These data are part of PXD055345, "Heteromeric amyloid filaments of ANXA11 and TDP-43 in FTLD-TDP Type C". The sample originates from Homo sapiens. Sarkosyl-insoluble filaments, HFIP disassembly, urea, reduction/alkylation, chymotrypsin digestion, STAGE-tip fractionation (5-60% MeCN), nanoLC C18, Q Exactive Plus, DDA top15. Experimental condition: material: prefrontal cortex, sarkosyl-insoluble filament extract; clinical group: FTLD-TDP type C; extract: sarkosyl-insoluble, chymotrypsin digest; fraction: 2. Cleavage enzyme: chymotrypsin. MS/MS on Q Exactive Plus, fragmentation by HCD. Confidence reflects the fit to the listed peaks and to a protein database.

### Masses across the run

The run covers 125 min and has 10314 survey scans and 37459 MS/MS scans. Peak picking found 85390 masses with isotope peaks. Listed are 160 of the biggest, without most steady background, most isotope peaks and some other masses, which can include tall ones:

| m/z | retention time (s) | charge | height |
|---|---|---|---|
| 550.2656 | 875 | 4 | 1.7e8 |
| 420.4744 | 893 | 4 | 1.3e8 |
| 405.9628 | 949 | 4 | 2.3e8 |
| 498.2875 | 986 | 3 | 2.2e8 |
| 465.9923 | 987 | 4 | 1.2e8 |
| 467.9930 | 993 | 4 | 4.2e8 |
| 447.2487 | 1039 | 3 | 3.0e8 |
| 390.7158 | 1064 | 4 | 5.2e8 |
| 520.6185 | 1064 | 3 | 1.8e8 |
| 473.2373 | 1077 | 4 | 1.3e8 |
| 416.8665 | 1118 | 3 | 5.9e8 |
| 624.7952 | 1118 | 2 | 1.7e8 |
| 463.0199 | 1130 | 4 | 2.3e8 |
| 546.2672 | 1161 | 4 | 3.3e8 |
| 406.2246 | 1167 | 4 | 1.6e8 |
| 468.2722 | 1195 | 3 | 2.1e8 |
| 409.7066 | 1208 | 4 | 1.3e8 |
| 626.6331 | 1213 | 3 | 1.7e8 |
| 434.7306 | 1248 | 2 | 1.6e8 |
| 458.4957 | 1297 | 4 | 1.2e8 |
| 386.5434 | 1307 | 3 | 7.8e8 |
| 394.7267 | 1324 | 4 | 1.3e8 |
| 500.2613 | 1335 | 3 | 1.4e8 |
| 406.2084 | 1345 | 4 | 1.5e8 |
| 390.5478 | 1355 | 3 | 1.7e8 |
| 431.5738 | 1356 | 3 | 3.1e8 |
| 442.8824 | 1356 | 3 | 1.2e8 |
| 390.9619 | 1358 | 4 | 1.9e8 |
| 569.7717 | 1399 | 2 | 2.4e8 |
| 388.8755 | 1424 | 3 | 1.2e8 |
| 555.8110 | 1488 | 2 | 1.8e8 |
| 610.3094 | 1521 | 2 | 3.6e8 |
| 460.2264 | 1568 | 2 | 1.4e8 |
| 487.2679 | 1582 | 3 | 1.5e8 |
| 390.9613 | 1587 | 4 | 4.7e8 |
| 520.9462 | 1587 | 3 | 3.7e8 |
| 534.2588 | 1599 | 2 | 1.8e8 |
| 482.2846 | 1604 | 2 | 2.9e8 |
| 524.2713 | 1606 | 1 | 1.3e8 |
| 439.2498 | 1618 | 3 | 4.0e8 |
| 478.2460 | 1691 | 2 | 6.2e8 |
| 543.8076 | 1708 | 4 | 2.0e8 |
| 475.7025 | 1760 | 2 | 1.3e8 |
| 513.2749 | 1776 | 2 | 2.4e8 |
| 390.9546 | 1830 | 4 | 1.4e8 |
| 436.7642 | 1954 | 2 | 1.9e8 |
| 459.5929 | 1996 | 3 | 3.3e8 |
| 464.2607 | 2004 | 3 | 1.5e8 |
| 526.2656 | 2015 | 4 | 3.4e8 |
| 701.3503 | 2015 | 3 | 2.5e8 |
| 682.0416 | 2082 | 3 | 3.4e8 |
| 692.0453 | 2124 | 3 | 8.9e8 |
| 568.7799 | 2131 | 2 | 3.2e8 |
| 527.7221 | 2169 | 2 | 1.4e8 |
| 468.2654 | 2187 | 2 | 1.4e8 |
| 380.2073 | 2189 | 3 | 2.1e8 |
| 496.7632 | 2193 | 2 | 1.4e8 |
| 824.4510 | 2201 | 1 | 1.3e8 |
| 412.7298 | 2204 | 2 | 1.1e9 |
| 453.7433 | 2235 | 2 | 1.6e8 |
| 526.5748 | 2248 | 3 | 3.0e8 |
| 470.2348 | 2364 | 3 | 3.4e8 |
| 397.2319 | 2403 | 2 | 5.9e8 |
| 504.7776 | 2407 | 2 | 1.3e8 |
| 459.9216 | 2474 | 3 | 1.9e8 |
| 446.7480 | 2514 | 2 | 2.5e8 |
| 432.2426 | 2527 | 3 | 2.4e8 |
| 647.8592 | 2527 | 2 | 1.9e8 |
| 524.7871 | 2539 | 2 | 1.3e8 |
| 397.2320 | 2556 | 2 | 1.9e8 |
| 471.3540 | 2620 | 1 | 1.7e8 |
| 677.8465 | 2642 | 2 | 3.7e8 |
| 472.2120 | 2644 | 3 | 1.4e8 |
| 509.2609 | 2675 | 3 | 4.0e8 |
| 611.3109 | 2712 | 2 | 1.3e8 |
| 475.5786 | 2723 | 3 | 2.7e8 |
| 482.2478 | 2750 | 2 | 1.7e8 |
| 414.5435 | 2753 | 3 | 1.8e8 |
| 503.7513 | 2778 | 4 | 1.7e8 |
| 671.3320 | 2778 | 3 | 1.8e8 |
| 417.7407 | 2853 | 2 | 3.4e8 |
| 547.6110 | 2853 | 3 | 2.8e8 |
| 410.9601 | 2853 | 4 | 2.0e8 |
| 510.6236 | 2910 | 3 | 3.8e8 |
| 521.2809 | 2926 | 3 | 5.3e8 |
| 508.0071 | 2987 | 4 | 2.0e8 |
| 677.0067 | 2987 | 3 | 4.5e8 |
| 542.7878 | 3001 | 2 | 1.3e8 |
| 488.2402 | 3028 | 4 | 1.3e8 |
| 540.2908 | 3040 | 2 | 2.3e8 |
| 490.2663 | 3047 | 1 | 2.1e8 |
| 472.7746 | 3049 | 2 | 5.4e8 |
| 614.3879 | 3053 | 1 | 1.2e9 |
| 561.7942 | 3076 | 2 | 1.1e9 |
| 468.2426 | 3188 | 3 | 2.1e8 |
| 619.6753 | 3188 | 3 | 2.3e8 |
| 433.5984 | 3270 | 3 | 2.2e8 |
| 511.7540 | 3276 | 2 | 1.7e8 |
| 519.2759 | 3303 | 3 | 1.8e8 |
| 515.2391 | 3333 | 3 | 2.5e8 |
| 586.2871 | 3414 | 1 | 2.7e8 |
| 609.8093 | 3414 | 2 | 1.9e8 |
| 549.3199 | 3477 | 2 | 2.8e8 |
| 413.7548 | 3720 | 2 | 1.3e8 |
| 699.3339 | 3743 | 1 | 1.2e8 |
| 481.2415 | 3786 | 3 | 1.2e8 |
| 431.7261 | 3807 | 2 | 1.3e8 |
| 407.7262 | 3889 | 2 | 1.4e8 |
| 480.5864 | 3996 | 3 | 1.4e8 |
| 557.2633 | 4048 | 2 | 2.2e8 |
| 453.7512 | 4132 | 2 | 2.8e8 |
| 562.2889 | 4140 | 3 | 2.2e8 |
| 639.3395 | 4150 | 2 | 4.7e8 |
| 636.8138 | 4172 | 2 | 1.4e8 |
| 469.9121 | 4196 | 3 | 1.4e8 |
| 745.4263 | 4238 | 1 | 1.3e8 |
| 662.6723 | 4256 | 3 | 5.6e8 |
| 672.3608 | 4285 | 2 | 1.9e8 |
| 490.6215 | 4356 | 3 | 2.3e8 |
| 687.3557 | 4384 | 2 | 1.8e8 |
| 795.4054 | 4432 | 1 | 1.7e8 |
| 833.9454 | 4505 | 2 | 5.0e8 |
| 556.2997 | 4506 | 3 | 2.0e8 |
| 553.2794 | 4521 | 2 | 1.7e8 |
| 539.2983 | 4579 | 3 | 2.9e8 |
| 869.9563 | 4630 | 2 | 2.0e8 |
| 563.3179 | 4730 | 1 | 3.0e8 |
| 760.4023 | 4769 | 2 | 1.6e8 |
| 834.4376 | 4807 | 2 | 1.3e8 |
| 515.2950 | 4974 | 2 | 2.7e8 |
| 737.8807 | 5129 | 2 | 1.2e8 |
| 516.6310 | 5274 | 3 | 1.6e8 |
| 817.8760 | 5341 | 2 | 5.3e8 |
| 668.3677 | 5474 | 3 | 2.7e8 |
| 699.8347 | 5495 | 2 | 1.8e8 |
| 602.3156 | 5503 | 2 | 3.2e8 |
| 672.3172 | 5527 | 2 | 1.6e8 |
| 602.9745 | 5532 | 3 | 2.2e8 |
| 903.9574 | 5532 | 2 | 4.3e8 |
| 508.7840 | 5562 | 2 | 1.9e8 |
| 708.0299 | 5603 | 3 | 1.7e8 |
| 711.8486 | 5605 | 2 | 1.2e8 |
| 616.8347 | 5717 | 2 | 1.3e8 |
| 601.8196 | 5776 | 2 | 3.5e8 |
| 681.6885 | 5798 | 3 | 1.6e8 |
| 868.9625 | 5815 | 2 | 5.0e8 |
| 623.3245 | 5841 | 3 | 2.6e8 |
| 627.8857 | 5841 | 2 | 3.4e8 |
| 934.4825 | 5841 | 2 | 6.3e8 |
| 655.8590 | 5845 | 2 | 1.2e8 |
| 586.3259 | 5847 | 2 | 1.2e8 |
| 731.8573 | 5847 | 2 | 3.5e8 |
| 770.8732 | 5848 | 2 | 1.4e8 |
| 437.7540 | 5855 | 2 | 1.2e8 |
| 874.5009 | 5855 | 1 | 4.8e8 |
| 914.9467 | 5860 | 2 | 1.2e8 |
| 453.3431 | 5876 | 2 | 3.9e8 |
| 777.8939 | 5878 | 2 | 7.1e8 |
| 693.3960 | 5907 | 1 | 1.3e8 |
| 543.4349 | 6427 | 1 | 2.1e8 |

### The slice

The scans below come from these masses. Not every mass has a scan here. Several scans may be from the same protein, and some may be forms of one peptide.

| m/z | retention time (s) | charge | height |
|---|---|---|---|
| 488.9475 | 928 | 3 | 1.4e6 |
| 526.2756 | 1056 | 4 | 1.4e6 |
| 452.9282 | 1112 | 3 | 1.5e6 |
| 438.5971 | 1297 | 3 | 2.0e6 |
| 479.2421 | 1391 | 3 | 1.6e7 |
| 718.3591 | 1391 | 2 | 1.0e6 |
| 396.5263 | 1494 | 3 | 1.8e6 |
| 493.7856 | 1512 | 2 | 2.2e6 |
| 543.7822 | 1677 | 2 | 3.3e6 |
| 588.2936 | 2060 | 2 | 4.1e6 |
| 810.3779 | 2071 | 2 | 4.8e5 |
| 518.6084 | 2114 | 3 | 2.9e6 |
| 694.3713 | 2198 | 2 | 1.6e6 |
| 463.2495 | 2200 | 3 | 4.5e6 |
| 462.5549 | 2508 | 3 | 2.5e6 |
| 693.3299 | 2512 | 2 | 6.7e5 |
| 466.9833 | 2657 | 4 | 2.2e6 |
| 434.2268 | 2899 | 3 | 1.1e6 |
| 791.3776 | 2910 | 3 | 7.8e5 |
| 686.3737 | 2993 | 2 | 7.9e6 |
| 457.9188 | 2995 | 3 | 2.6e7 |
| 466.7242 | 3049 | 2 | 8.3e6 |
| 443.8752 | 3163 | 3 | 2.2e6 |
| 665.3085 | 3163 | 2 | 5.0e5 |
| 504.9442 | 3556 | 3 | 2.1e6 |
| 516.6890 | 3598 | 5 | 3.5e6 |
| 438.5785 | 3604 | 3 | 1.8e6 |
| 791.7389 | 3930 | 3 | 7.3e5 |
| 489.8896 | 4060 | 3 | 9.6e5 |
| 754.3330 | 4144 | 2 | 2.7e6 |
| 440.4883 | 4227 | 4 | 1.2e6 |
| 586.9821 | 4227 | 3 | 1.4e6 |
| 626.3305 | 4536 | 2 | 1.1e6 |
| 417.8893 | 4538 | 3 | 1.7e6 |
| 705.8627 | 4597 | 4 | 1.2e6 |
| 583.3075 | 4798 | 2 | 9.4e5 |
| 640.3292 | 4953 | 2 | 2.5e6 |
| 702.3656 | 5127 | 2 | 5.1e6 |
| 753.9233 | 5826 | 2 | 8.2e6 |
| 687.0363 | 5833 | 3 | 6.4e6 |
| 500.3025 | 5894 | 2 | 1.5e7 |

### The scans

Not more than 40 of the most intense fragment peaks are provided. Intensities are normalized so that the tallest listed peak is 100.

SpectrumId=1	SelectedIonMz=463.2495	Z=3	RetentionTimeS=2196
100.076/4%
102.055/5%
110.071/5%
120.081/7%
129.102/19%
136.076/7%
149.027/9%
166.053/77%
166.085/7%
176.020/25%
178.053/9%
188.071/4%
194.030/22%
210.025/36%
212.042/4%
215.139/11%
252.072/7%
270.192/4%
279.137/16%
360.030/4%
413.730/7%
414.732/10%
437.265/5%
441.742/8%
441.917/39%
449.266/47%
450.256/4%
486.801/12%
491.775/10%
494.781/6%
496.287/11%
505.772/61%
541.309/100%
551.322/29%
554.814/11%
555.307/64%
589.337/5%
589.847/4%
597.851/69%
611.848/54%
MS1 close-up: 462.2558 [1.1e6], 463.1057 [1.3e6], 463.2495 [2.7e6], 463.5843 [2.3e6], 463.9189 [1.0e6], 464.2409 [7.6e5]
Peak identities: y1 (166.053); y2 (279.137); b2 (270.192); b4 (496.287); b7²⁺ (441.742); b8²⁺ (505.772); b9²⁺ (555.307); b10²⁺ (611.848); y2-CH4SO (215.139); precursor-CH4SO³⁺ (441.917); imm E (102.055)
Sequence: RLPETREQVLM(+15.99)
Conf.: 99%
Protein: Synaptic vesicle glycoprotein 2B (SV2B, Q7L1I2)

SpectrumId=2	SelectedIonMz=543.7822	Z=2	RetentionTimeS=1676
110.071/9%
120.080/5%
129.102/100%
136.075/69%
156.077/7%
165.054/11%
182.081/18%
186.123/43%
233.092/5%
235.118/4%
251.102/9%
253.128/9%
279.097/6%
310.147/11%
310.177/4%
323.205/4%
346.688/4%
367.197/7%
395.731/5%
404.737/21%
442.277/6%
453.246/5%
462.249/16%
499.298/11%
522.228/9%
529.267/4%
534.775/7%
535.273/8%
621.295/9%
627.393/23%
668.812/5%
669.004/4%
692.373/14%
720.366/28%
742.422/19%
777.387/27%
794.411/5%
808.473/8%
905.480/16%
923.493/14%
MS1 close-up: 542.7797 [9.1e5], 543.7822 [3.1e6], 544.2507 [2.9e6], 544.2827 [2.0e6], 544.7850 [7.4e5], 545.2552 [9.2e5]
Peak identities: y1 (182.081); y2 (310.177); y3 (367.197); y7 (808.473); y7²⁺ (404.737); y8 (923.493); y8²⁺ (462.249); b2 (279.097); b4 (522.228); b5 (621.295); b6 (720.366); b7 (777.387); b8 (905.480); b8²⁺ (453.246); y7-H2O²⁺ (395.731); a2 (251.102); a6 (692.373); precursor-H2O²⁺ (534.775); precursor-NH3²⁺ (535.273); internal GK (186.123); internal SRVV (442.277); imm Y (136.075)
Sequence: YDSRVVGKY
Conf.: 99%
Protein: Clathrin heavy chain 1 (CLTC, Q00610)

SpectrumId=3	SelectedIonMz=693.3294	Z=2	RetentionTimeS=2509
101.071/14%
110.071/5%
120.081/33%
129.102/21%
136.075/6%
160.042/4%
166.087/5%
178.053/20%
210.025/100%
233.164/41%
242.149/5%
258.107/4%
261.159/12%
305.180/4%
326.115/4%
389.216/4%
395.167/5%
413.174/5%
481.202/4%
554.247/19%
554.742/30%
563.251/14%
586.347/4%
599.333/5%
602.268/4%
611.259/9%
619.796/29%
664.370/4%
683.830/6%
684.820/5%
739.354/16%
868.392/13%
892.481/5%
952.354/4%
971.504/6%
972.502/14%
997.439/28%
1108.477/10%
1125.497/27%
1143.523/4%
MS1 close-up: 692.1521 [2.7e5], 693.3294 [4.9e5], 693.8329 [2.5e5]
Peak identities: y1 (166.087); y2 (326.115); y4 (611.259); y5 (739.354); y6 (868.392); y7 (997.439); y8 (1125.497); y8²⁺ (563.251); y9²⁺ (619.796); b2 (261.159); b3 (389.216); y8-NH3 (1108.477); y8-H2O²⁺ (554.247); y8-NH3²⁺ (554.742); a2 (233.164); precursor-NH3²⁺ (684.820); internal LQ (242.149); internal QE (258.107); imm Q (101.071); imm F (120.081)
Sequence: FLQEEKREC(+57.02)F
Conf.: 99%
Protein: Clathrin heavy chain 1 (CLTC, Q00610)

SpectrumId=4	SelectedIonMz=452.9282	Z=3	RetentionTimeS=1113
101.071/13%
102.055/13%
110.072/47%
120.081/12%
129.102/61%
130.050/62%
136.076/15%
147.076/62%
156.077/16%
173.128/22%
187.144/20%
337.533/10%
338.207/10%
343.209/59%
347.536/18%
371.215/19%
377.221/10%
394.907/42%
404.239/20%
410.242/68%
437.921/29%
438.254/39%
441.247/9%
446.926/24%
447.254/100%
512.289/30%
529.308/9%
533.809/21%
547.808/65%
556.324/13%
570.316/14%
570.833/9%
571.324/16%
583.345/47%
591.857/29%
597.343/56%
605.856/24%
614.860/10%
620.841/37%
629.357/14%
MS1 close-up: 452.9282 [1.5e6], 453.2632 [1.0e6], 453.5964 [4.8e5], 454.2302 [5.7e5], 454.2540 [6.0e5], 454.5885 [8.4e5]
Peak identities: y1 (147.076); y8³⁺ (343.209); y10²⁺ (629.357); b9²⁺ (556.324); b10²⁺ (605.856); y1-NH3 (130.050); y9-NH3²⁺ (570.316); y10-NH3²⁺ (620.841); b8-NH3²⁺ (512.289); b9-NH3²⁺ (547.808); b10-NH3²⁺ (597.343); a2 (173.128); precursor-H2O³⁺ (446.926); precursor-NH3³⁺ (447.254); imm Q (101.071); imm E (102.055)
Sequence: VTERRLREAVQ
Conf.: 65%
Protein: Sideroflexin-5 (SFXN5, Q8TD22), if the peptide is right

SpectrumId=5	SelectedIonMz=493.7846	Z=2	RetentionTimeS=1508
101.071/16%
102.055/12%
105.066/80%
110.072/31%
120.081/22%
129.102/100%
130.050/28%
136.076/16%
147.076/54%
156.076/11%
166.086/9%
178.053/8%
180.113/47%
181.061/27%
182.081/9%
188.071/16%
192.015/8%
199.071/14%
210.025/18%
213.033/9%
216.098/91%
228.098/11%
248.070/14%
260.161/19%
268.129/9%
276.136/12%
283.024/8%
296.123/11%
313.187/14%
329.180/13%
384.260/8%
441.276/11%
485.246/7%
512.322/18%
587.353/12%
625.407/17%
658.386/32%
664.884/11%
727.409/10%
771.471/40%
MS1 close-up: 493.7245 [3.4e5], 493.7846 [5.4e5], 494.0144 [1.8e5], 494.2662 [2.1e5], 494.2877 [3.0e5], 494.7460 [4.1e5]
Peak identities: y1 (147.076); y2 (260.161); y5 (587.353); y6 (658.386); y7 (771.471); b2 (216.098); b3 (329.180); b7 (727.409); y1-NH3 (130.050); b2-NH3 (199.071); internal QLA (313.187); internal LAKA (384.260); imm Q (101.071)
Sequence: SQLAKAQLQ
Conf.: 99%
Protein: Clathrin heavy chain 1 (CLTC, Q00610)

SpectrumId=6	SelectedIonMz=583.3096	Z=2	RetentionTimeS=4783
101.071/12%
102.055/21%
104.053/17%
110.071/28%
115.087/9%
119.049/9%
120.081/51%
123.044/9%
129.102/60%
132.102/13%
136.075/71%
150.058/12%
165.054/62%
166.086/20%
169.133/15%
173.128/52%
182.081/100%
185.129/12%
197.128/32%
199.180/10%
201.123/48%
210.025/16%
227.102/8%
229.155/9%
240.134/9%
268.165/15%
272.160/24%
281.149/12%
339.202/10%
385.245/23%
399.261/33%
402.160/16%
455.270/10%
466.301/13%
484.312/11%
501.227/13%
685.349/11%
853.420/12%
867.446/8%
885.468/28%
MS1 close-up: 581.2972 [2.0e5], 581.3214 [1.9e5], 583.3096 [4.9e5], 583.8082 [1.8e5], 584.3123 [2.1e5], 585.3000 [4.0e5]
Peak identities: y1 (182.081); y2 (281.149); b2 (201.123); b3 (272.160); b4 (385.245); b5 (484.312); b9 (885.468); b5-H2O (466.301); a2 (173.128); internal AL (185.129); internal TDNA (402.160); imm Y (136.075)
Sequence: TVALVTDNAVY
Conf.: 99%
Protein: Clathrin heavy chain 1 (CLTC, Q00610)

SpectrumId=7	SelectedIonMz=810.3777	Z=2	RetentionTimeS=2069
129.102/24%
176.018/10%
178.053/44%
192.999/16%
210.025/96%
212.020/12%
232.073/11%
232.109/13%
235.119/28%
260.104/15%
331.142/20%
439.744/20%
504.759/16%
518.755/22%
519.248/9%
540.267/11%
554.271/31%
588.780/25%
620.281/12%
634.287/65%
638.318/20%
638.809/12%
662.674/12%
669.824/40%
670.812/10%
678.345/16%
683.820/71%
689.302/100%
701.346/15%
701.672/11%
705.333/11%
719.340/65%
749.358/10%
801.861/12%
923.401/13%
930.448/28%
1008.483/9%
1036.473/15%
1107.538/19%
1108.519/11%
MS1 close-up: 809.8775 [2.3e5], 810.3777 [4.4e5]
Peak identities: y8 (930.448); b5 (689.302); b8²⁺ (518.755); b9 (1107.538); b9²⁺ (554.271); b10²⁺ (634.287); b11²⁺ (683.820); b12²⁺ (719.340); internal AC(+57.02) (232.073); internal C(+57.02)V-CO (232.109); internal PH (235.119); internal C(+57.02)V (260.104); internal AC(+57.02)V (331.142)
Sequence: C(+57.02)EKRDPHLAC(+57.02)VAY with an M+1 precursor
Conf.: 99%
Protein: Clathrin heavy chain 1 (CLTC, Q00610) (or a close relative)

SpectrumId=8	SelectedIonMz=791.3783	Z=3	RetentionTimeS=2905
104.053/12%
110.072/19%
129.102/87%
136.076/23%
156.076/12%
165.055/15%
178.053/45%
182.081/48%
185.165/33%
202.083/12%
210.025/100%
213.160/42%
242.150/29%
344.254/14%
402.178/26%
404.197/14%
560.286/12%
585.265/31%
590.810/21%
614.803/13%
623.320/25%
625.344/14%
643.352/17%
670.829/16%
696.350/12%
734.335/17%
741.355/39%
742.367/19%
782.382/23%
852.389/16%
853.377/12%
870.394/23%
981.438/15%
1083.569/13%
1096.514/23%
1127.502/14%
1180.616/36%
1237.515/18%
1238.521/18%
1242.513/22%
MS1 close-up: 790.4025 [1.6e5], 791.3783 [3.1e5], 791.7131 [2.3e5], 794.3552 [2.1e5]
Peak identities: y1 (182.081); y5 (585.265); y7 (741.355); y8 (870.394); y10 (1127.502); y11 (1242.513); b11²⁺ (623.320); y8-H2O (852.389); y8-NH3 (853.377); y9-NH3 (981.438); b11-NH3²⁺ (614.803); internal KSGM (404.197); imm M (104.053); imm Y (136.076)
Sequence: KMNKSNLNSLDEQEGVKSGMY
Conf.: 90%
Protein: Gamma-glutamylcyclotransferase (GGCT, O75223)

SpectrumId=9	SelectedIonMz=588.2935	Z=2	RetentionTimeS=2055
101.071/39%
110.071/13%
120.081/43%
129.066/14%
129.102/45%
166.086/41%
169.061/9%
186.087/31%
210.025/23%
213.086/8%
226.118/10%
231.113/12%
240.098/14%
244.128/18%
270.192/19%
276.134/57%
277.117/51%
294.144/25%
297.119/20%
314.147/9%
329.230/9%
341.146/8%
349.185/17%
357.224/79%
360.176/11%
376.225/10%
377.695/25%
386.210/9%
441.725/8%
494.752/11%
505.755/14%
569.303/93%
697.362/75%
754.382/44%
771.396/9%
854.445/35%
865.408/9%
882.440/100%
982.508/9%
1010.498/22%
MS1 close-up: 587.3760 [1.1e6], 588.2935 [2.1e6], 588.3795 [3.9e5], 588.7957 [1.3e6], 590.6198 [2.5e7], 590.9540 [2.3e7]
Peak identities: y1 (166.086); y2 (294.144); b2 (270.192); b3 (357.224); b5 (569.303); b6 (697.362); b6²⁺ (349.185); b7 (754.382); b7²⁺ (377.695); b8 (882.440); b8²⁺ (441.725); b9 (1010.498); b9²⁺ (505.755); y2-H2O (276.134); y2-NH3 (277.117); b8-NH3 (865.408); a3 (329.230); a8 (854.445); a9 (982.508); internal QG (186.087); internal PD (213.086); internal QGQ (314.147); internal PDQ (341.146); imm Q (101.071); imm F (120.081)
Sequence: RISPDQGQQF
Conf.: 99%
Protein: Clathrin heavy chain 1 (CLTC, Q00610)

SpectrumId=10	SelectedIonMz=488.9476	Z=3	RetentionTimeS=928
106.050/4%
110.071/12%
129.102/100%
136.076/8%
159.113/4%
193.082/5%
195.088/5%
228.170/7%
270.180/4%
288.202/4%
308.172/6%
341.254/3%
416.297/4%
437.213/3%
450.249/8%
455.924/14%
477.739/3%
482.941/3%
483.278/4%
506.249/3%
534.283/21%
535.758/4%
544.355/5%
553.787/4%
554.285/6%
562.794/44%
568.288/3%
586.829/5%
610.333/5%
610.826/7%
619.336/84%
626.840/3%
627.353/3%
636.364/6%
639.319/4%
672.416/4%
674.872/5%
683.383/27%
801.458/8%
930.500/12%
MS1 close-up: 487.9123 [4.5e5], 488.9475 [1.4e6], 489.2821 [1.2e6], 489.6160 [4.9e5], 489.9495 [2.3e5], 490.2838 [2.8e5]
Peak identities: y2 (288.202); y3 (416.297); y4 (544.355); y5 (672.416); y6 (801.458); y7 (930.500); y8²⁺ (534.283); y9²⁺ (562.794); y10²⁺ (619.336); y11²⁺ (683.383); y11³⁺ (455.924); b2 (228.170); b3 (341.254); y9-H2O²⁺ (553.787); y9-NH3²⁺ (554.285); y10-H2O²⁺ (610.333); y10-NH3²⁺ (610.826); y11-NH3²⁺ (674.872); precursor-H2O³⁺ (482.941); internal GH (195.088); internal LGH (308.172); internal LGHE (437.213); imm H (110.071); precursor-H2O³⁺ 13C (483.278)
Sequence: VKLGHEEQQKRL
Conf.: 99%
Protein: Reticulocalbin-2 (RCN2, Q14257)

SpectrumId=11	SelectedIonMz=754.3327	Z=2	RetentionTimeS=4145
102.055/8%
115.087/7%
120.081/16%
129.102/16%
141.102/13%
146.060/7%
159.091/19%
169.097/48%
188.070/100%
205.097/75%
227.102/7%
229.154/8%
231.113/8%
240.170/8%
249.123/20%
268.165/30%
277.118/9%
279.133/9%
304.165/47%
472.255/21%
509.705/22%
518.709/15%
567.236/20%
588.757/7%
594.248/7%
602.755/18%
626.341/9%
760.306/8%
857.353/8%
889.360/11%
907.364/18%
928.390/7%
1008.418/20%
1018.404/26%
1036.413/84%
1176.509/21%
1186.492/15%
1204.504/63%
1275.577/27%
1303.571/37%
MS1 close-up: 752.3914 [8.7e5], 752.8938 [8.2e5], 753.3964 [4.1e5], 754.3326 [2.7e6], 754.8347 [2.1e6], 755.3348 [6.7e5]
Peak identities: y1 (205.097); y2 (304.165); y4 (472.255); b2 (277.118); b7 (907.364); b8 (1036.413); b8²⁺ (518.709); b9²⁺ (567.236); b10 (1204.504); b10²⁺ (602.755); b11 (1303.571); y7-H2O (857.353); b7-H2O (889.360); b8-H2O (1018.404); b8-H2O²⁺ (509.705); b10-H2O (1186.492); b10-NH3²⁺ (594.248); a1 (102.055); a2 (249.123); a8 (1008.418); a10 (1176.509); a11 (1275.577); internal PA-CO (141.102); internal PA (169.097); internal EP (227.102); internal PAV (268.165); imm F (120.081); imm W (159.091)
Sequence: EFAERC(+57.02)NEPAVW
Conf.: 99%
Protein: Clathrin heavy chain 1 (CLTC, Q00610) (or a close relative)

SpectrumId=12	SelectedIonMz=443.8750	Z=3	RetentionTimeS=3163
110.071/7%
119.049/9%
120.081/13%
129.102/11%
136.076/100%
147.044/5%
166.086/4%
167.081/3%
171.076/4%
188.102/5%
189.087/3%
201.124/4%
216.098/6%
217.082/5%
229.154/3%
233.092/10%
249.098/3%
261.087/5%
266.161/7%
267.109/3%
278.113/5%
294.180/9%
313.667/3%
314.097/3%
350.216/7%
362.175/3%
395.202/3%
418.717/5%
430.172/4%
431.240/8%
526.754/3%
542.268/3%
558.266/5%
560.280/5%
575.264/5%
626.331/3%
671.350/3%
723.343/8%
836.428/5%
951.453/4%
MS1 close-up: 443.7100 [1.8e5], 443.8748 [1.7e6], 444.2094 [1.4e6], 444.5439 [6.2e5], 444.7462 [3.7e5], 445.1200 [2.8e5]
Peak identities: y1 (166.086); y2 (294.180); y3 (431.240); y4 (560.280); y5 (723.343); y5²⁺ (362.175); y6 (836.428); y6²⁺ (418.717); y7 (951.453); y8²⁺ (526.754); b2 (278.113); y4-H2O (542.268); y9-NH3²⁺ (575.264); b2-NH3 (261.087); internal NT-CO (188.102); internal TD-CO (189.087); internal NT (216.098); internal TD (217.082); internal EH-H2O (249.098); internal HK (266.161); internal EH (267.109); internal EHK (395.202); internal YEH (430.172); internal YEHK (558.266); imm H (110.071); imm F (120.081); imm Y (136.076)
Sequence: YNTDLYEHKF
Conf.: 99%
Protein: Synaptic vesicle glycoprotein 2B (SV2B, Q7L1I2)

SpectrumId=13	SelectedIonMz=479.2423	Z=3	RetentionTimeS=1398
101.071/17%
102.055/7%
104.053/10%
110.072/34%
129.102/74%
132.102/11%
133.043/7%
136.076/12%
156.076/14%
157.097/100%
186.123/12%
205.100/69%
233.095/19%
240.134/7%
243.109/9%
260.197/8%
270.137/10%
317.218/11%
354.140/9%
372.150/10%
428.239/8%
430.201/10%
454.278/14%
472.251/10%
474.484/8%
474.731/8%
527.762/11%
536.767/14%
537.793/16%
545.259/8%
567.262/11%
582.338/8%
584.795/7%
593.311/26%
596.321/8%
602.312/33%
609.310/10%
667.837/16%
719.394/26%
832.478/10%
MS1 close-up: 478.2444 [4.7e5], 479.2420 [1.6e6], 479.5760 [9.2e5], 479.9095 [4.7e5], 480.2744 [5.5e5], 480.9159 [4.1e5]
Peak identities: y1 (132.102); y2 (260.197); y3 (317.218); y4 (454.278); y5 (582.338); y6 (719.394); y7 (832.478); y9²⁺ (537.793); y10²⁺ (602.312); y11²⁺ (667.837); b2 (233.095); y10-H2O²⁺ (593.311); a2 (205.100); internal GK (186.123); internal NQ (243.109); internal ENQ-H2O (354.140); internal ENQ (372.150); imm Q (101.071); imm E (102.055); imm M (104.053); imm H (110.072)
Sequence: TMENQIHQHGKL
Conf.: 99%
Protein: Synaptic vesicle glycoprotein 2B (SV2B, Q7L1I2)

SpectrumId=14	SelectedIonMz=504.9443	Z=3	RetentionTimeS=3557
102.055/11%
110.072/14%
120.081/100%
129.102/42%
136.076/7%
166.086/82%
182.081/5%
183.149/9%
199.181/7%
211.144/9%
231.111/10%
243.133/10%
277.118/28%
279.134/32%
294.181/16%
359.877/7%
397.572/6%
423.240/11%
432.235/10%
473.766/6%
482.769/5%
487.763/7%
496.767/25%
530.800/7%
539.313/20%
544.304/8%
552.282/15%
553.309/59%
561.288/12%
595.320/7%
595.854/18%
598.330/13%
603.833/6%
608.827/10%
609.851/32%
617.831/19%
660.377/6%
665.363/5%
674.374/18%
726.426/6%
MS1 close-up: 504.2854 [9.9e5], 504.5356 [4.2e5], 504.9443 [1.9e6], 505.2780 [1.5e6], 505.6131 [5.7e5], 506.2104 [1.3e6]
Peak identities: y1 (166.086); b5 (598.330); b6 (726.426); b8²⁺ (496.767); b9²⁺ (553.309); b10²⁺ (609.851); b11²⁺ (674.374); y2-H2O (277.118); b7-H2O²⁺ (423.240); b8-H2O²⁺ (487.763); b9-H2O²⁺ (544.304); b11-H2O²⁺ (665.363); internal LE (243.133); imm E (102.055); imm H (110.072); imm F (120.081)
Sequence: AQRLEKHELIEF
Conf.: 99%
Protein: Clathrin heavy chain 1 (CLTC, Q00610)

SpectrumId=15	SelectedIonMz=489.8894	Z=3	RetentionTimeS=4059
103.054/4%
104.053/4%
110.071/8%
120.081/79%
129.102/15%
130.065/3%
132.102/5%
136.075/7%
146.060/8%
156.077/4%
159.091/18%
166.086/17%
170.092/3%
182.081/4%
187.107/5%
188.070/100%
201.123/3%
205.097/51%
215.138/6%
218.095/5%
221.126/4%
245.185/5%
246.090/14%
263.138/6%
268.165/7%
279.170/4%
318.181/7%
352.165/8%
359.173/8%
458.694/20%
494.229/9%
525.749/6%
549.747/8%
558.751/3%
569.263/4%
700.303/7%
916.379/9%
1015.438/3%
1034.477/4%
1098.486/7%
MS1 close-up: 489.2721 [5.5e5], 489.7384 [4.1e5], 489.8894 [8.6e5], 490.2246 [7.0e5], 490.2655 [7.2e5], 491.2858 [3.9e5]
Peak identities: y1 (205.097); y2 (352.165); b8 (916.379); b8²⁺ (458.694); b10²⁺ (558.751); b10-H2O (1098.486); b10-H2O²⁺ (549.747); internal VT (201.123); imm M (104.053); imm H (110.071); imm F (120.081); imm W (159.091)
Sequence: KAHTM(+15.99)TDDVTFW
Conf.: 90%
Protein: Clathrin heavy chain 1 (CLTC, Q00610)

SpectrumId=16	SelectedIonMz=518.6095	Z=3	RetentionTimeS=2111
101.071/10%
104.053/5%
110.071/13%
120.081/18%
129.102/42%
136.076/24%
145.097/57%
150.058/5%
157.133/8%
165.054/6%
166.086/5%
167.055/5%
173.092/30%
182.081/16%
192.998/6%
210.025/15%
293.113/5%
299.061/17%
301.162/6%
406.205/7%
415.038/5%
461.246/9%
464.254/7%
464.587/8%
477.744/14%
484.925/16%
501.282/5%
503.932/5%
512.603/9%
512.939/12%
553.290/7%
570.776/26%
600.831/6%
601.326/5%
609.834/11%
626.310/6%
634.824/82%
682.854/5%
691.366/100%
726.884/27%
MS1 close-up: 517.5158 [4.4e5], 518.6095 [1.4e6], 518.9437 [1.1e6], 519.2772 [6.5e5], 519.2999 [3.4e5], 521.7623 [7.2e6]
Peak identities: y1 (182.081); y7²⁺ (477.744); y9²⁺ (570.776); y10²⁺ (634.824); y11²⁺ (691.366); y11³⁺ (461.246); y12²⁺ (726.884); y12³⁺ (484.925); b2 (173.092); y2-H2O (293.113); y10-NH3²⁺ (626.310); y11-NH3²⁺ (682.854); a2 (145.097); precursor-H2O³⁺ (512.603); imm M (104.053); imm Y (136.076); precursor-H2O³⁺ 13C (512.939)
Sequence: TAIKADRTRVMEY
Conf.: 99%
Protein: Clathrin heavy chain 1 (CLTC, Q00610) (or a close relative)

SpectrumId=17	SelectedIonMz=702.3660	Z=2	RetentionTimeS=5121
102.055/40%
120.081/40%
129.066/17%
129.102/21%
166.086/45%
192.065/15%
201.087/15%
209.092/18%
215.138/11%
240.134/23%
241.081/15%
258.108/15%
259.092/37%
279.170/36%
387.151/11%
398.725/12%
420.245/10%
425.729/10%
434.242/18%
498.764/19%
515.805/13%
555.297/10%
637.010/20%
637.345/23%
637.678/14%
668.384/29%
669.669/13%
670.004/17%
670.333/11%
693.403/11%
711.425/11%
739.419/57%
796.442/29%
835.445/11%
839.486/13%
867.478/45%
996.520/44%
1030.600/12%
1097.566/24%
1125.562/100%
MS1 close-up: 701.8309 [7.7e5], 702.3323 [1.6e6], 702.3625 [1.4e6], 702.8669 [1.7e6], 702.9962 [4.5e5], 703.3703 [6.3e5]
Peak identities: y1 (166.086); y2 (279.170); b5 (555.297); b6 (668.384); b7 (739.419); b8 (796.442); b8²⁺ (398.725); b9 (867.478); b9²⁺ (434.242); b10 (996.520); b10²⁺ (498.764); b11 (1125.562); b9-NH3²⁺ (425.729); a7 (711.425); a9 (839.486); a11 (1097.566); internal AG (129.066); internal AE (201.087); internal EE-H2O (241.081); internal GAE (258.108); internal EE (259.092); internal GAEE (387.151); imm E (102.055); imm F (120.081)
Sequence: AVRNNLAGAEELF
Conf.: 99%
Protein: Clathrin heavy chain 1 (CLTC, Q00610)

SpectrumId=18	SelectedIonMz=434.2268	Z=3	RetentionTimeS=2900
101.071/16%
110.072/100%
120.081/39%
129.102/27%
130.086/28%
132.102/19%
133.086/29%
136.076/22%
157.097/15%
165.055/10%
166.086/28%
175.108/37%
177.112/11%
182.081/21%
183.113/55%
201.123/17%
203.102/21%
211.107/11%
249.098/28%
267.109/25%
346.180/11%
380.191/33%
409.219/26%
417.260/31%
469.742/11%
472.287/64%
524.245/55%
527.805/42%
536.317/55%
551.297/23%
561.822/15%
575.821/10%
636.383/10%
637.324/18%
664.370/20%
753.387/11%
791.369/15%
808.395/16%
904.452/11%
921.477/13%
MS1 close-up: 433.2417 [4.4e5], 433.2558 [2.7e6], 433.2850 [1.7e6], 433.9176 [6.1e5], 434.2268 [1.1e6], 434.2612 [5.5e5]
Peak identities: y1 (182.081); y3 (409.219); y4 (524.245); y5 (637.324); y7 (808.395); y8 (921.477); b3 (380.191); y7-NH3 (791.369); y8-NH3 (904.452); b10-H2O²⁺ (551.297); imm H (110.072); imm Y (136.076)
Sequence: IEHIGNLDRAY
Conf.: 99%
Protein: Clathrin heavy chain 1 (CLTC, Q00610) (or a close relative)

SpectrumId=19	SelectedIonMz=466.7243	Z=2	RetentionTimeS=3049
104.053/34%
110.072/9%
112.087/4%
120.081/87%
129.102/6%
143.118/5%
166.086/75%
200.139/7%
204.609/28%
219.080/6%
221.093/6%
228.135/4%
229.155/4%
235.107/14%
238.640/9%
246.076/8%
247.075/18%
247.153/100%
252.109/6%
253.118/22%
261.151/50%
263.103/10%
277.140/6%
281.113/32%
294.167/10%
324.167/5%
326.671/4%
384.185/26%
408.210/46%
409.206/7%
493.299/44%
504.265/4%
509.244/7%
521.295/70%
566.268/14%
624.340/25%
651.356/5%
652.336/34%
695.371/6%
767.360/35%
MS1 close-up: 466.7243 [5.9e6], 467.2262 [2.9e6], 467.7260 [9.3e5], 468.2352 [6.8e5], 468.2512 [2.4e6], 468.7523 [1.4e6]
Peak identities: y1 (166.086); y2 (281.113); b2 (294.167); b3 (408.210); b4 (521.295); b4²⁺ (261.151); b5 (652.336); b5²⁺ (326.671); b6 (767.360); b6²⁺ (384.185); y2-H2O (263.103); b2-NH3 (277.140); b4-NH3 (504.265); a4 (493.299); a5 (624.340); internal NI-CO (200.139); internal MD-CO (219.080); internal NI (228.135); internal MD (247.075); internal HN (252.109); imm M (104.053); imm H (110.072); imm R-NH3 (112.087); imm F (120.081)
Sequence: RHNIMDF
Conf.: 99%
Protein: Clathrin heavy chain 1 (CLTC, Q00610)

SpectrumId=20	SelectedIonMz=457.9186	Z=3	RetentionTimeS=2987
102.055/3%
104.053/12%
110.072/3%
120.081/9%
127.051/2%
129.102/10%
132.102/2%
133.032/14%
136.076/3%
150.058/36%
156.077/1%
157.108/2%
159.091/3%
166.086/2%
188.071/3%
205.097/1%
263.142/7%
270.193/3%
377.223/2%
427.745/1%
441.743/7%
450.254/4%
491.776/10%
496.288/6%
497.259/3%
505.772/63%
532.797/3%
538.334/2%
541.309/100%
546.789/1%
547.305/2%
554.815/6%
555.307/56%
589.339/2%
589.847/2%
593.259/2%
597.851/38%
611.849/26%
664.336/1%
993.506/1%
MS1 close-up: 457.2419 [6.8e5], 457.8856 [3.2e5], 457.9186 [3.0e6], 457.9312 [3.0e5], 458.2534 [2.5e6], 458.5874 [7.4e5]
Compared with scan 1, the neutral mass is about 15.99 Da lighter. The peaks in common include that scan's b2, b4, b7²⁺, b8²⁺, b9²⁺ and b10²⁺. Moved by the same mass: that scan's y1 to 150.058, y2 to 263.142.
Peak identities: y1 (150.058); y2 (263.142); b2 (270.193); b4 (496.288); b6²⁺ (377.223); b7²⁺ (441.743); b8²⁺ (505.772); b9²⁺ (555.307); b10²⁺ (611.849); b8-NH3 (993.506); b8-NH3²⁺ (497.259); b9-NH3²⁺ (546.789); imm E (102.055); imm M (104.053)
Sequence: RLPETREQVLM
Conf.: 99%
Protein: Synaptic vesicle glycoprotein 2B (SV2B, Q7L1I2)

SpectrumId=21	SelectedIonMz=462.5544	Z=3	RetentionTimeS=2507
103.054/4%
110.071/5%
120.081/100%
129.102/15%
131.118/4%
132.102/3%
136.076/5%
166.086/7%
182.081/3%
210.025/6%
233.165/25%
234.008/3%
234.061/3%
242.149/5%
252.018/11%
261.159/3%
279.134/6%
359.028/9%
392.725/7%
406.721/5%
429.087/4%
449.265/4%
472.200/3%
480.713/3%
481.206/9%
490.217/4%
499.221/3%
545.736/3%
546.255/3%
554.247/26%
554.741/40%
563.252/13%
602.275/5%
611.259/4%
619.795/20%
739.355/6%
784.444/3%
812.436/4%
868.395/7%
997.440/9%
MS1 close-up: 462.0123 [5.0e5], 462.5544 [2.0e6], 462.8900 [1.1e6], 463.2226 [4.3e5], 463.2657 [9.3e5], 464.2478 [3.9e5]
The same neutral mass as scan 3, in a different charge state and at about the same time. Shared peaks include scan 3's b2, y1, y4, y5, y6, y7, y8²⁺ and y9²⁺.
Peak identities: y1 (166.086); y4 (611.259); y5 (739.355); y6 (868.395); y7 (997.440); y7²⁺ (499.221); y8²⁺ (563.252); y9²⁺ (619.795); b2 (261.159); y7-H2O²⁺ (490.217); y8-H2O²⁺ (554.247); y8-NH3²⁺ (554.741); b9-NH3²⁺ (602.275); a2 (233.165); internal LQ (242.149); imm F (120.081)
Sequence: FLQEEKREC(+57.02)F
Conf.: 99%
Protein: Clathrin heavy chain 1 (CLTC, Q00610)

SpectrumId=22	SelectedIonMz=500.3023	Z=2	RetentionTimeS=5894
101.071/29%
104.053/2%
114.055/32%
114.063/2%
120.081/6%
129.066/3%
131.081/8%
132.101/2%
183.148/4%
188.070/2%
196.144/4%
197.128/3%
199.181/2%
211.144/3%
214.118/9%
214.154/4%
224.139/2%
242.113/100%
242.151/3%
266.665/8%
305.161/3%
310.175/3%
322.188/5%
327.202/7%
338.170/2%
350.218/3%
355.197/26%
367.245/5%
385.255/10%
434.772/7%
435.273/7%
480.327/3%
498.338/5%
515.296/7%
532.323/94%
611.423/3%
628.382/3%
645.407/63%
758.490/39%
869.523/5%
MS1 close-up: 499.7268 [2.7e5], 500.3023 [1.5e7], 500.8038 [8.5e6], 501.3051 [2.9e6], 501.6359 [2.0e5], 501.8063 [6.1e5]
Peak identities: y2 (322.188); y3 (435.273); y4 (532.323); y4²⁺ (266.665); y5 (645.407); y6 (758.490); b1 (114.055); b2 (242.113); b3 (355.197); y2-NH3 (305.161); y4-NH3 (515.296); y5-NH3 (628.382); y7-NH3 (869.523); b3-NH3 (338.170); a2 (214.118); a3 (327.202); internal LP-CO (183.148); internal LP (211.144); internal QI-CO (214.154); internal QI (242.151); internal PIR (367.245); internal LPIR (480.327); imm Q (101.071); imm F (120.081)
Sequence: (+42.01)-AQILPIRF
Conf.: 99%
Protein: Clathrin heavy chain 1 (CLTC, Q00610)

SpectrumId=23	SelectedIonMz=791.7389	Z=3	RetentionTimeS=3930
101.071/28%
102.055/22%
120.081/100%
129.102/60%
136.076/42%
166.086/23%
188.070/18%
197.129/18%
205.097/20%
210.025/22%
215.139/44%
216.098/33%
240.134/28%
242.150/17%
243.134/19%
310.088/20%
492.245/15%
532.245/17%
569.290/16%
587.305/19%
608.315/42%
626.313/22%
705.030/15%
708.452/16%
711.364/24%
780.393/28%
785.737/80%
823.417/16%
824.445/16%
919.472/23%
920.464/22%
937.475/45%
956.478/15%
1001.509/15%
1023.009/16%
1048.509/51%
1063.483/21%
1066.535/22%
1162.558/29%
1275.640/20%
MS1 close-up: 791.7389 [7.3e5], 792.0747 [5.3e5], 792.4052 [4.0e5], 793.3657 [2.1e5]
Peak identities: y7 (919.472); y8 (1048.509); y10 (1275.640); y15²⁺ (937.475); b2 (243.134); b6-H2O (711.364); b7-H2O (824.445); a1 (102.055); a2 (215.139); precursor-H2O³⁺ (785.737); imm Q (101.071)
Sequence: ELEKTQLQQNIEENKERML
Conf.: 90%
Protein: Neurabin-1 (PPP1R9A, Q9ULJ8)

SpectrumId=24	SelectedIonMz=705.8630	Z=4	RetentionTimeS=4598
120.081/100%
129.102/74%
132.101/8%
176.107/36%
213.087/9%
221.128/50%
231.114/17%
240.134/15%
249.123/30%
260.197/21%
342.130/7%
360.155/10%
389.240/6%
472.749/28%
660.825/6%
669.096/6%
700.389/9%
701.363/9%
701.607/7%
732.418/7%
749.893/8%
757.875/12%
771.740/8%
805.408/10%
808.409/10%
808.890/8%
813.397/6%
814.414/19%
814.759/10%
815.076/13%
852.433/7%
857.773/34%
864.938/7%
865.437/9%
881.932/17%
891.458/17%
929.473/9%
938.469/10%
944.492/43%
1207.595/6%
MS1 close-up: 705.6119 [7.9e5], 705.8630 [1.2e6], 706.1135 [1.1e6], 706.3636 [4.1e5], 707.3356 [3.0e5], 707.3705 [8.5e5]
Peak identities: y1 (132.101); y2 (260.197); y3 (389.240); y6 (732.418); y8 (944.492); y8²⁺ (472.749); y20³⁺ (771.740); y21³⁺ (814.759); y22³⁺ (857.773); y23³⁺ (891.458); b2 (249.123); b11²⁺ (660.825); b15²⁺ (881.932); b16²⁺ (938.469); b2-H2O (231.114); b3-H2O (360.155); b16-H2O²⁺ (929.473); b21-NH3²⁺ (1207.595); a2 (221.128); internal PD (213.087); internal PDE (342.130); imm F (120.081)
Sequence: FTEEVDSRKIDQEGKIPDETLEKL with an M+1 precursor
Conf.: 99%
Protein: Complex I assembly factor ACAD9, mitochondrial (ACAD9, Q9H845)

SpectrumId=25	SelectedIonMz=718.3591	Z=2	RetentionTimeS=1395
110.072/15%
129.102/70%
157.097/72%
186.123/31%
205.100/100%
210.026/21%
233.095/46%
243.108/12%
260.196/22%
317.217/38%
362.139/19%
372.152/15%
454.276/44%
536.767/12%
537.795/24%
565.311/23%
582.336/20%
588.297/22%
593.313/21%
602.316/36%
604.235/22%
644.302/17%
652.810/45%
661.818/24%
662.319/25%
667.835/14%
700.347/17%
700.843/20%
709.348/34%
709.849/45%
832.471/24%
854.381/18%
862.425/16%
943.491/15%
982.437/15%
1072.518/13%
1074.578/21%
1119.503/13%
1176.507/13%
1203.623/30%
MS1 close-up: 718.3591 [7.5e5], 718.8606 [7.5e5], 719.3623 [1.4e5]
The same neutral mass as scan 13, at another charge and at about the same time. Recurring here: scan 13's y2, y3, y4, y5, y7, y9²⁺, y10²⁺ and y11²⁺.
Peak identities: y2 (260.196); y3 (317.217); y4 (454.276); y5 (582.336); y7 (832.471); y9 (1074.578); y9²⁺ (537.795); y10 (1203.623); y10²⁺ (602.316); y11²⁺ (667.835); b2 (233.095); b3 (362.139); b5 (604.235); b7 (854.381); b8 (982.437); b9 (1119.503); b10 (1176.507); b11²⁺ (652.810); y5-NH3 (565.311); y10-H2O²⁺ (593.313); b11-NH3²⁺ (644.302); a2 (205.100); precursor-H2O²⁺ (709.348); precursor-NH3²⁺ (709.849); internal GK (186.123); internal NQ (243.108); internal ENQ (372.152); imm H (110.072)
Sequence: TMENQIHQHGKL
Conf.: 99%
Protein: Synaptic vesicle glycoprotein 2B (SV2B, Q7L1I2)

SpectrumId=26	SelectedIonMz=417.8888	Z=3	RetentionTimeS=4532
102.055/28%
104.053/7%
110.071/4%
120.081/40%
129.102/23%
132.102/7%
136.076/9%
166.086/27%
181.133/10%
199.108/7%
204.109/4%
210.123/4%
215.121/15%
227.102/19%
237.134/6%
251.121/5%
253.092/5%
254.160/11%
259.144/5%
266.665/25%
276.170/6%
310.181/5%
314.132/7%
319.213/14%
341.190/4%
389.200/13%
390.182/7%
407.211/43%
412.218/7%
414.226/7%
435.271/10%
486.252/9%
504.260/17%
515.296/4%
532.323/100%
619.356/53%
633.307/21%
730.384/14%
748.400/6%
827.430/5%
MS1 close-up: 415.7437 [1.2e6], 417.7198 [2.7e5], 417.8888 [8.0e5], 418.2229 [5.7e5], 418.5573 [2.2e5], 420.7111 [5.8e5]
Peak identities: y1 (132.102); y3 (435.271); y4 (532.323); y4²⁺ (266.665); y5 (619.356); y5²⁺ (310.181); y6 (748.400); b2 (276.170); b3 (407.211); b3²⁺ (204.109); b4 (504.260); b5 (633.307); y4-NH3 (515.296); y6-H2O (730.384); y7-H2O²⁺ (414.226); b2-NH3 (259.144); b3-H2O (389.200); b3-NH3 (390.182); b4-H2O (486.252); internal PE-CO (199.108); internal PE (227.102); internal PR (254.160); internal PES (314.132); internal SPR (341.190); imm E (102.055); imm M (104.053); imm F (120.081)
Sequence: KFMPESPRFL
Conf.: 99%
Protein: Synaptic vesicle glycoprotein 2B (SV2B, Q7L1I2)

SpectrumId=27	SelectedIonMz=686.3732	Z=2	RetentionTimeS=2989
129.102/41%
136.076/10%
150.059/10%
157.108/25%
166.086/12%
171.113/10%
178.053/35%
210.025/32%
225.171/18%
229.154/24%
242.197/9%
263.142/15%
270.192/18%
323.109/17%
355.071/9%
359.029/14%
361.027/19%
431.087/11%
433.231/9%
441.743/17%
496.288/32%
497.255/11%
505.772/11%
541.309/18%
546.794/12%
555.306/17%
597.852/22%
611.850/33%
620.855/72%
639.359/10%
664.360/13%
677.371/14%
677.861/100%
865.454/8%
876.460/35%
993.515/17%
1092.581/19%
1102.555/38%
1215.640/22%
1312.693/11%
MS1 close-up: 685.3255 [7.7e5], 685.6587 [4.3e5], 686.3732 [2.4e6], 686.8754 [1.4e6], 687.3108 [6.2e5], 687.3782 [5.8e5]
Same neutral mass as scan 20, in a different charge state and at about the same time. Recurring here: that scan's b2, b4, b7²⁺, b8²⁺, b9²⁺, b10²⁺, y1 and y2.
Peak identities: y1 (150.059); y2 (263.142); y7 (876.460); y9 (1102.555); y10 (1215.640); b2 (270.192); b4 (496.288); b7²⁺ (441.743); b8²⁺ (505.772); b9²⁺ (555.306); b10²⁺ (611.850); b7-NH3 (865.454); b7-NH3²⁺ (433.231); b8-NH3 (993.515); b8-NH3²⁺ (497.255); b9-NH3 (1092.581); b9-NH3²⁺ (546.794); a2 (242.197); precursor-H2O²⁺ (677.371); precursor-NH3²⁺ (677.861)
Sequence: RLPETREQVLM
Conf.: 99%
Protein: Synaptic vesicle glycoprotein 2B (SV2B, Q7L1I2)

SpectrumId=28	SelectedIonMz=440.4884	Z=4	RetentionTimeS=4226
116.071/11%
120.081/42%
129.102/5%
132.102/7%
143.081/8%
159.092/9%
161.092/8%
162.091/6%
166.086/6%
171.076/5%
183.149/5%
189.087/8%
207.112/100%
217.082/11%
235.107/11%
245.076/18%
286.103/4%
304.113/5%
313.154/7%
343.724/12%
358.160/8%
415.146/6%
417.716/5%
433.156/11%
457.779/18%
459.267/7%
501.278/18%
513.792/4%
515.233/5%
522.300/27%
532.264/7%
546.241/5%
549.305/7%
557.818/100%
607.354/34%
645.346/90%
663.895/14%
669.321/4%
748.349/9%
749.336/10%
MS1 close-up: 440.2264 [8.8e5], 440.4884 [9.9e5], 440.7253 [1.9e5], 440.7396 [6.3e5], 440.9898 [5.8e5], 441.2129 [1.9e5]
Peak identities: y1 (132.102); y5²⁺ (343.724); y7²⁺ (457.779); y8²⁺ (522.300); y9²⁺ (557.818); y10²⁺ (607.354); y11²⁺ (663.895); b2 (189.087); b3 (304.113); b4 (433.156); b5 (546.241); y8-NH3²⁺ (513.792); y9-NH3²⁺ (549.305); b2-H2O (171.076); b3-H2O (286.103); b4-H2O (415.146); a2 (161.092); internal TD (217.082); internal DE (245.076); internal DEL (358.160)
Sequence: STDELVAEVEKRNRL
Conf.: 99%
Protein: Clathrin heavy chain 1 (CLTC, Q00610) (or a close relative)

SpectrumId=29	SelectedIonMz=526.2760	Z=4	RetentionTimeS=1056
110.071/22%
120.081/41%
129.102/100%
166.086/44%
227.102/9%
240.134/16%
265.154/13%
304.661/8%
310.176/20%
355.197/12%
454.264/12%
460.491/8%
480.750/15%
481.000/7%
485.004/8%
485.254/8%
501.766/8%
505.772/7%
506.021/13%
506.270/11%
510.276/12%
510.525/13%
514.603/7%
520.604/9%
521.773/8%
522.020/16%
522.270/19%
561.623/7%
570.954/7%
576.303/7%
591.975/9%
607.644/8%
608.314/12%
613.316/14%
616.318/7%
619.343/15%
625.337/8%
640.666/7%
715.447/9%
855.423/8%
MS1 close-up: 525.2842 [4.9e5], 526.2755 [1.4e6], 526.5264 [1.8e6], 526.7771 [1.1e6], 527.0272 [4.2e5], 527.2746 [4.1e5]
Peak identities: y1 (166.086); y2 (265.154); y5 (619.343); y5²⁺ (310.176); b5 (608.314); b5²⁺ (304.661); b15²⁺ (855.423); b16³⁺ (613.316); b2-NH3 (240.134); b2-H2O²⁺ (120.081); precursor-CH4SO⁴⁺ (510.276); precursor-H2O⁴⁺ (521.773); precursor-NH3⁴⁺ (522.020); internal PE (227.102); internal PEK (355.197); internal PEKV (454.264); imm H (110.071); precursor-CH4SO⁴⁺ 13C (510.525); precursor-NH3⁴⁺ 13C (522.270)
Sequence: KQVHDTNM(+15.99)RAKGTPEKVF
Conf.: 90%
Protein: Synaptic vesicle glycoprotein 2B (SV2B, Q7L1I2)

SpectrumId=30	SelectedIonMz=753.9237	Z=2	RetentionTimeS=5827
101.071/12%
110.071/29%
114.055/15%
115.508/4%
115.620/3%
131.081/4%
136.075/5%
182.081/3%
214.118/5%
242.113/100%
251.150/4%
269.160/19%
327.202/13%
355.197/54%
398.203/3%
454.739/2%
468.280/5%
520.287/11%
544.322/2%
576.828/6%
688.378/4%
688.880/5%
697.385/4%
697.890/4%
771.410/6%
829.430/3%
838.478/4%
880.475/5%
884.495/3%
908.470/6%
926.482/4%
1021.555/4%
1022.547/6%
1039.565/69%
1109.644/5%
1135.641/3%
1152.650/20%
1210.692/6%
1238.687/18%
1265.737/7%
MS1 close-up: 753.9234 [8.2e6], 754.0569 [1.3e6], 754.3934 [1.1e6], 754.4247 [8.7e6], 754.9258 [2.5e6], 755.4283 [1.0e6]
Relative to scan 22, the neutral mass is about 507.24 Da heavier. Recurring here: scan 22's b1, b2 and b3. Shifted by that mass, divided by the ion's charge: that scan's y2 to 829.430 (y6 here), y4 to 1039.565 (y8 here), y4²⁺ to 520.287 (y8²⁺ here), y5 to 1152.650 (y9 here), y6 to 1265.737 (y10 here).
Peak identities: y2 (269.160); y3 (398.203); y6 (829.430); y8 (1039.565); y8²⁺ (520.287); y9 (1152.650); y9²⁺ (576.828); y10 (1265.737); b1 (114.055); b2 (242.113); b3 (355.197); b4 (468.280); b9 (1109.644); b10 (1238.687); b11²⁺ (688.378); y2-H2O (251.150); y8-H2O (1021.555); y8-NH3 (1022.547); y11-NH3²⁺ (688.880); a2 (214.118); a3 (327.202); a10 (1210.692); internal PIRFQE (771.410); imm Q (101.071); imm H (110.071)
Sequence: (+42.01)-AQILPIRFQEHL
Conf.: 99%
Protein: Clathrin heavy chain 1 (CLTC, Q00610)

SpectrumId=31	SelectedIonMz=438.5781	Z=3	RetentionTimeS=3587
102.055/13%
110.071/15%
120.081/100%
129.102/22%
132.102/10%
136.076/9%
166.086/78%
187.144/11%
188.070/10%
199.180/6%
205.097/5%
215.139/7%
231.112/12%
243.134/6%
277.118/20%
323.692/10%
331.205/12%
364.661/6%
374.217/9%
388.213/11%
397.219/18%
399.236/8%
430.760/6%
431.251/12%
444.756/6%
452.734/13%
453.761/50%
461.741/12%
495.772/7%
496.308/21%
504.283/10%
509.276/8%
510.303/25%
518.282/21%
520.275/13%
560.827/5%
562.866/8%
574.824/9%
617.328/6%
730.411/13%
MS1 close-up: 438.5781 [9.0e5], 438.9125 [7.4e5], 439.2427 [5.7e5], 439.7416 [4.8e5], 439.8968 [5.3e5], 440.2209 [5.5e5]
Compared with scan 14, the neutral mass is about 199.10 Da lighter. The peaks in common include scan 14's y1. Shifted by that mass, divided by the ion's charge: that scan's b5 to 399.236 (b3 here), b8²⁺ to 397.219 (b6²⁺ here), b9²⁺ to 453.761 (b7²⁺ here), b10²⁺ to 510.303 (b8²⁺ here), b11²⁺ to 574.824 (b9²⁺ here).
Peak identities: y1 (166.086); b3 (399.236); b6²⁺ (397.219); b7²⁺ (453.761); b8²⁺ (510.303); b9²⁺ (574.824); y2-H2O (277.118); b5-H2O²⁺ (323.692); b6-H2O²⁺ (388.213); b7-H2O²⁺ (444.756); internal LE-CO (215.139); internal LE (243.134); imm E (102.055); imm H (110.071); imm F (120.081)
Sequence: RLEKHELIEF
Conf.: 99%
Protein: Clathrin heavy chain 1 (CLTC, Q00610)

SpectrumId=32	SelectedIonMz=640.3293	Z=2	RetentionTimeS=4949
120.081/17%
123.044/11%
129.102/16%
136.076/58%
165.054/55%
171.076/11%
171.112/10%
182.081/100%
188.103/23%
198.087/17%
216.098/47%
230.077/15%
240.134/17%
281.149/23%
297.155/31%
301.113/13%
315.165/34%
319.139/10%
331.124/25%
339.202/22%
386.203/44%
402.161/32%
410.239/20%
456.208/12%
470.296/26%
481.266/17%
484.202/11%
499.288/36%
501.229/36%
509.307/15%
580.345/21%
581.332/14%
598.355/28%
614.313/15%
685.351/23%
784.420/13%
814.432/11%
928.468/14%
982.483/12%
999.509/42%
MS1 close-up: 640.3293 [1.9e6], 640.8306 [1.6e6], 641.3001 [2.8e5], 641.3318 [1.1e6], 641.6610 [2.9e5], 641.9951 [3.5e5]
Relative to scan 6, this peptide measures about 114.04 Da heavier. The peaks in common include scan 6's y1 and y2. Shifted by that mass: scan 6's b2 to 315.165 (b3 here), b3 to 386.203 (b4 here), b4 to 499.288 (b5 here), b5 to 598.355 (b6 here), b9 to 999.509 (b10 here).
Peak identities: y1 (182.081); y2 (281.149); b2 (216.098); b3 (315.165); b4 (386.203); b5 (499.288); b6 (598.355); b8 (814.432); b9 (928.468); b10 (999.509); b2-H2O (198.087); b3-H2O (297.155); b6-H2O (580.345); b6-NH3 (581.332); b10-NH3 (982.483); a2 (188.103); internal VA (171.112); internal DN (230.077); internal DNA (301.113); internal TDN (331.124); internal TDNA (402.161); imm Y (136.076)
Sequence: NTVALVTDNAVY
Conf.: 99%
Protein: Clathrin heavy chain 1 (CLTC, Q00610)

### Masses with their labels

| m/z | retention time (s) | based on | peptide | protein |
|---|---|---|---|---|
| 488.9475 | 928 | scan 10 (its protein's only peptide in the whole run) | VKLGHEEQQKRL | RCN2 (rests on one peptide) |
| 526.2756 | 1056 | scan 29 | KQVHDTNM(+15.99)RAKGTPEKVF | SV2B |
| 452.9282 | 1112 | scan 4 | VTERRLREAVQ (uncertain) | SFXN5, if the peptide is right |
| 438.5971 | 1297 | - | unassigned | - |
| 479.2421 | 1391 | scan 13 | TMENQIHQHGKL | SV2B |
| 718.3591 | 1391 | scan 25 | TMENQIHQHGKL | SV2B |
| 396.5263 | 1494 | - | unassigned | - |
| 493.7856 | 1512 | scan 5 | SQLAKAQLQ | CLTC |
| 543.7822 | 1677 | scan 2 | YDSRVVGKY | CLTC |
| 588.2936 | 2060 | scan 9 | RISPDQGQQF | CLTC |
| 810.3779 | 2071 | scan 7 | C(+57.02)EKRDPHLAC(+57.02)VAY with an M+1 precursor | CLTC (or a close relative) |
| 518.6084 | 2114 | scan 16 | TAIKADRTRVMEY | CLTC (or a close relative) |
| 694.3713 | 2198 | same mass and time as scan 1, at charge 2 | RLPETREQVLM(+15.99) | SV2B |
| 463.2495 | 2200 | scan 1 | RLPETREQVLM(+15.99) | SV2B |
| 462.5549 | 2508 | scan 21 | FLQEEKREC(+57.02)F | CLTC |
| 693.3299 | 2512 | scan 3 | FLQEEKREC(+57.02)F | CLTC |
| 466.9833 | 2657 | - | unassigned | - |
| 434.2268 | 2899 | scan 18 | IEHIGNLDRAY | CLTC (or a close relative) |
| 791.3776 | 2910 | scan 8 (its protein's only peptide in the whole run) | KMNKSNLNSLDEQEGVKSGMY | GGCT (rests on one peptide) |
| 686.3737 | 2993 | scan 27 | RLPETREQVLM | SV2B |
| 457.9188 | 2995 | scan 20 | RLPETREQVLM | SV2B |
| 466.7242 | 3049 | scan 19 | RHNIMDF | CLTC |
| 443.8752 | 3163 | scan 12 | YNTDLYEHKF | SV2B |
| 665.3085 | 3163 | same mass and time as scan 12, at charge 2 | YNTDLYEHKF | SV2B |
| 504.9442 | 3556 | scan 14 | AQRLEKHELIEF | CLTC |
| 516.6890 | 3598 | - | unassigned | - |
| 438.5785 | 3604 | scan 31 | RLEKHELIEF | CLTC |
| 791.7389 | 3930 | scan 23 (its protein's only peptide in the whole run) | ELEKTQLQQNIEENKERML | PPP1R9A (rests on one peptide) |
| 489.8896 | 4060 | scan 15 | KAHTM(+15.99)TDDVTFW | CLTC |
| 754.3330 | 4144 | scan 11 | EFAERC(+57.02)NEPAVW | CLTC (or a close relative) |
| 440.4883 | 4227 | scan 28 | STDELVAEVEKRNRL | CLTC (or a close relative) |
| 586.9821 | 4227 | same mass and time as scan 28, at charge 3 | STDELVAEVEKRNRL | CLTC (or a close relative) |
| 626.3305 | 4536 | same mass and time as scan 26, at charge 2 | KFMPESPRFL | SV2B |
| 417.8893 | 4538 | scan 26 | KFMPESPRFL | SV2B |
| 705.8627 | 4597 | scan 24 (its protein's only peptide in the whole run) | FTEEVDSRKIDQEGKIPDETLEKL with an M+1 precursor | ACAD9 (rests on one peptide) |
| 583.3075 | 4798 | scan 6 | TVALVTDNAVY | CLTC |
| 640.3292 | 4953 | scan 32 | NTVALVTDNAVY | CLTC |
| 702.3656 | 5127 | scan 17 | AVRNNLAGAEELF | CLTC |
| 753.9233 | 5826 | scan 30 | (+42.01)-AQILPIRFQEHL | CLTC |
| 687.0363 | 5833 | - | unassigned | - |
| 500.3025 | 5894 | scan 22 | (+42.01)-AQILPIRF | CLTC |

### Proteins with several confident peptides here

- Scans 1, 12, 13, 20, 25, 26, 27 and 29: 5 peptides of Synaptic vesicle glycoprotein 2B (SV2B, Q7L1I2). These scans cover residues 295-304, 318-335, 443-454, 500-509 and 673-683 of its 683 residues.
- Scans 2, 3, 5, 6, 7, 9, 11, 14, 15, 16, 17, 18, 19, 21, 22, 28, 30, 31 and 32: 18 peptides of Clathrin heavy chain 1 (CLTC, Q00610). These scans cover residues 2-13, 100-111, 117-128, 352-364, 523-532, 841-855, 900-921, 1031-1043, 1086-1117, 1496-1507, 1557-1566 and 1588-1594 of its 1675 residues. 5 of the peptides could also come from a close relative.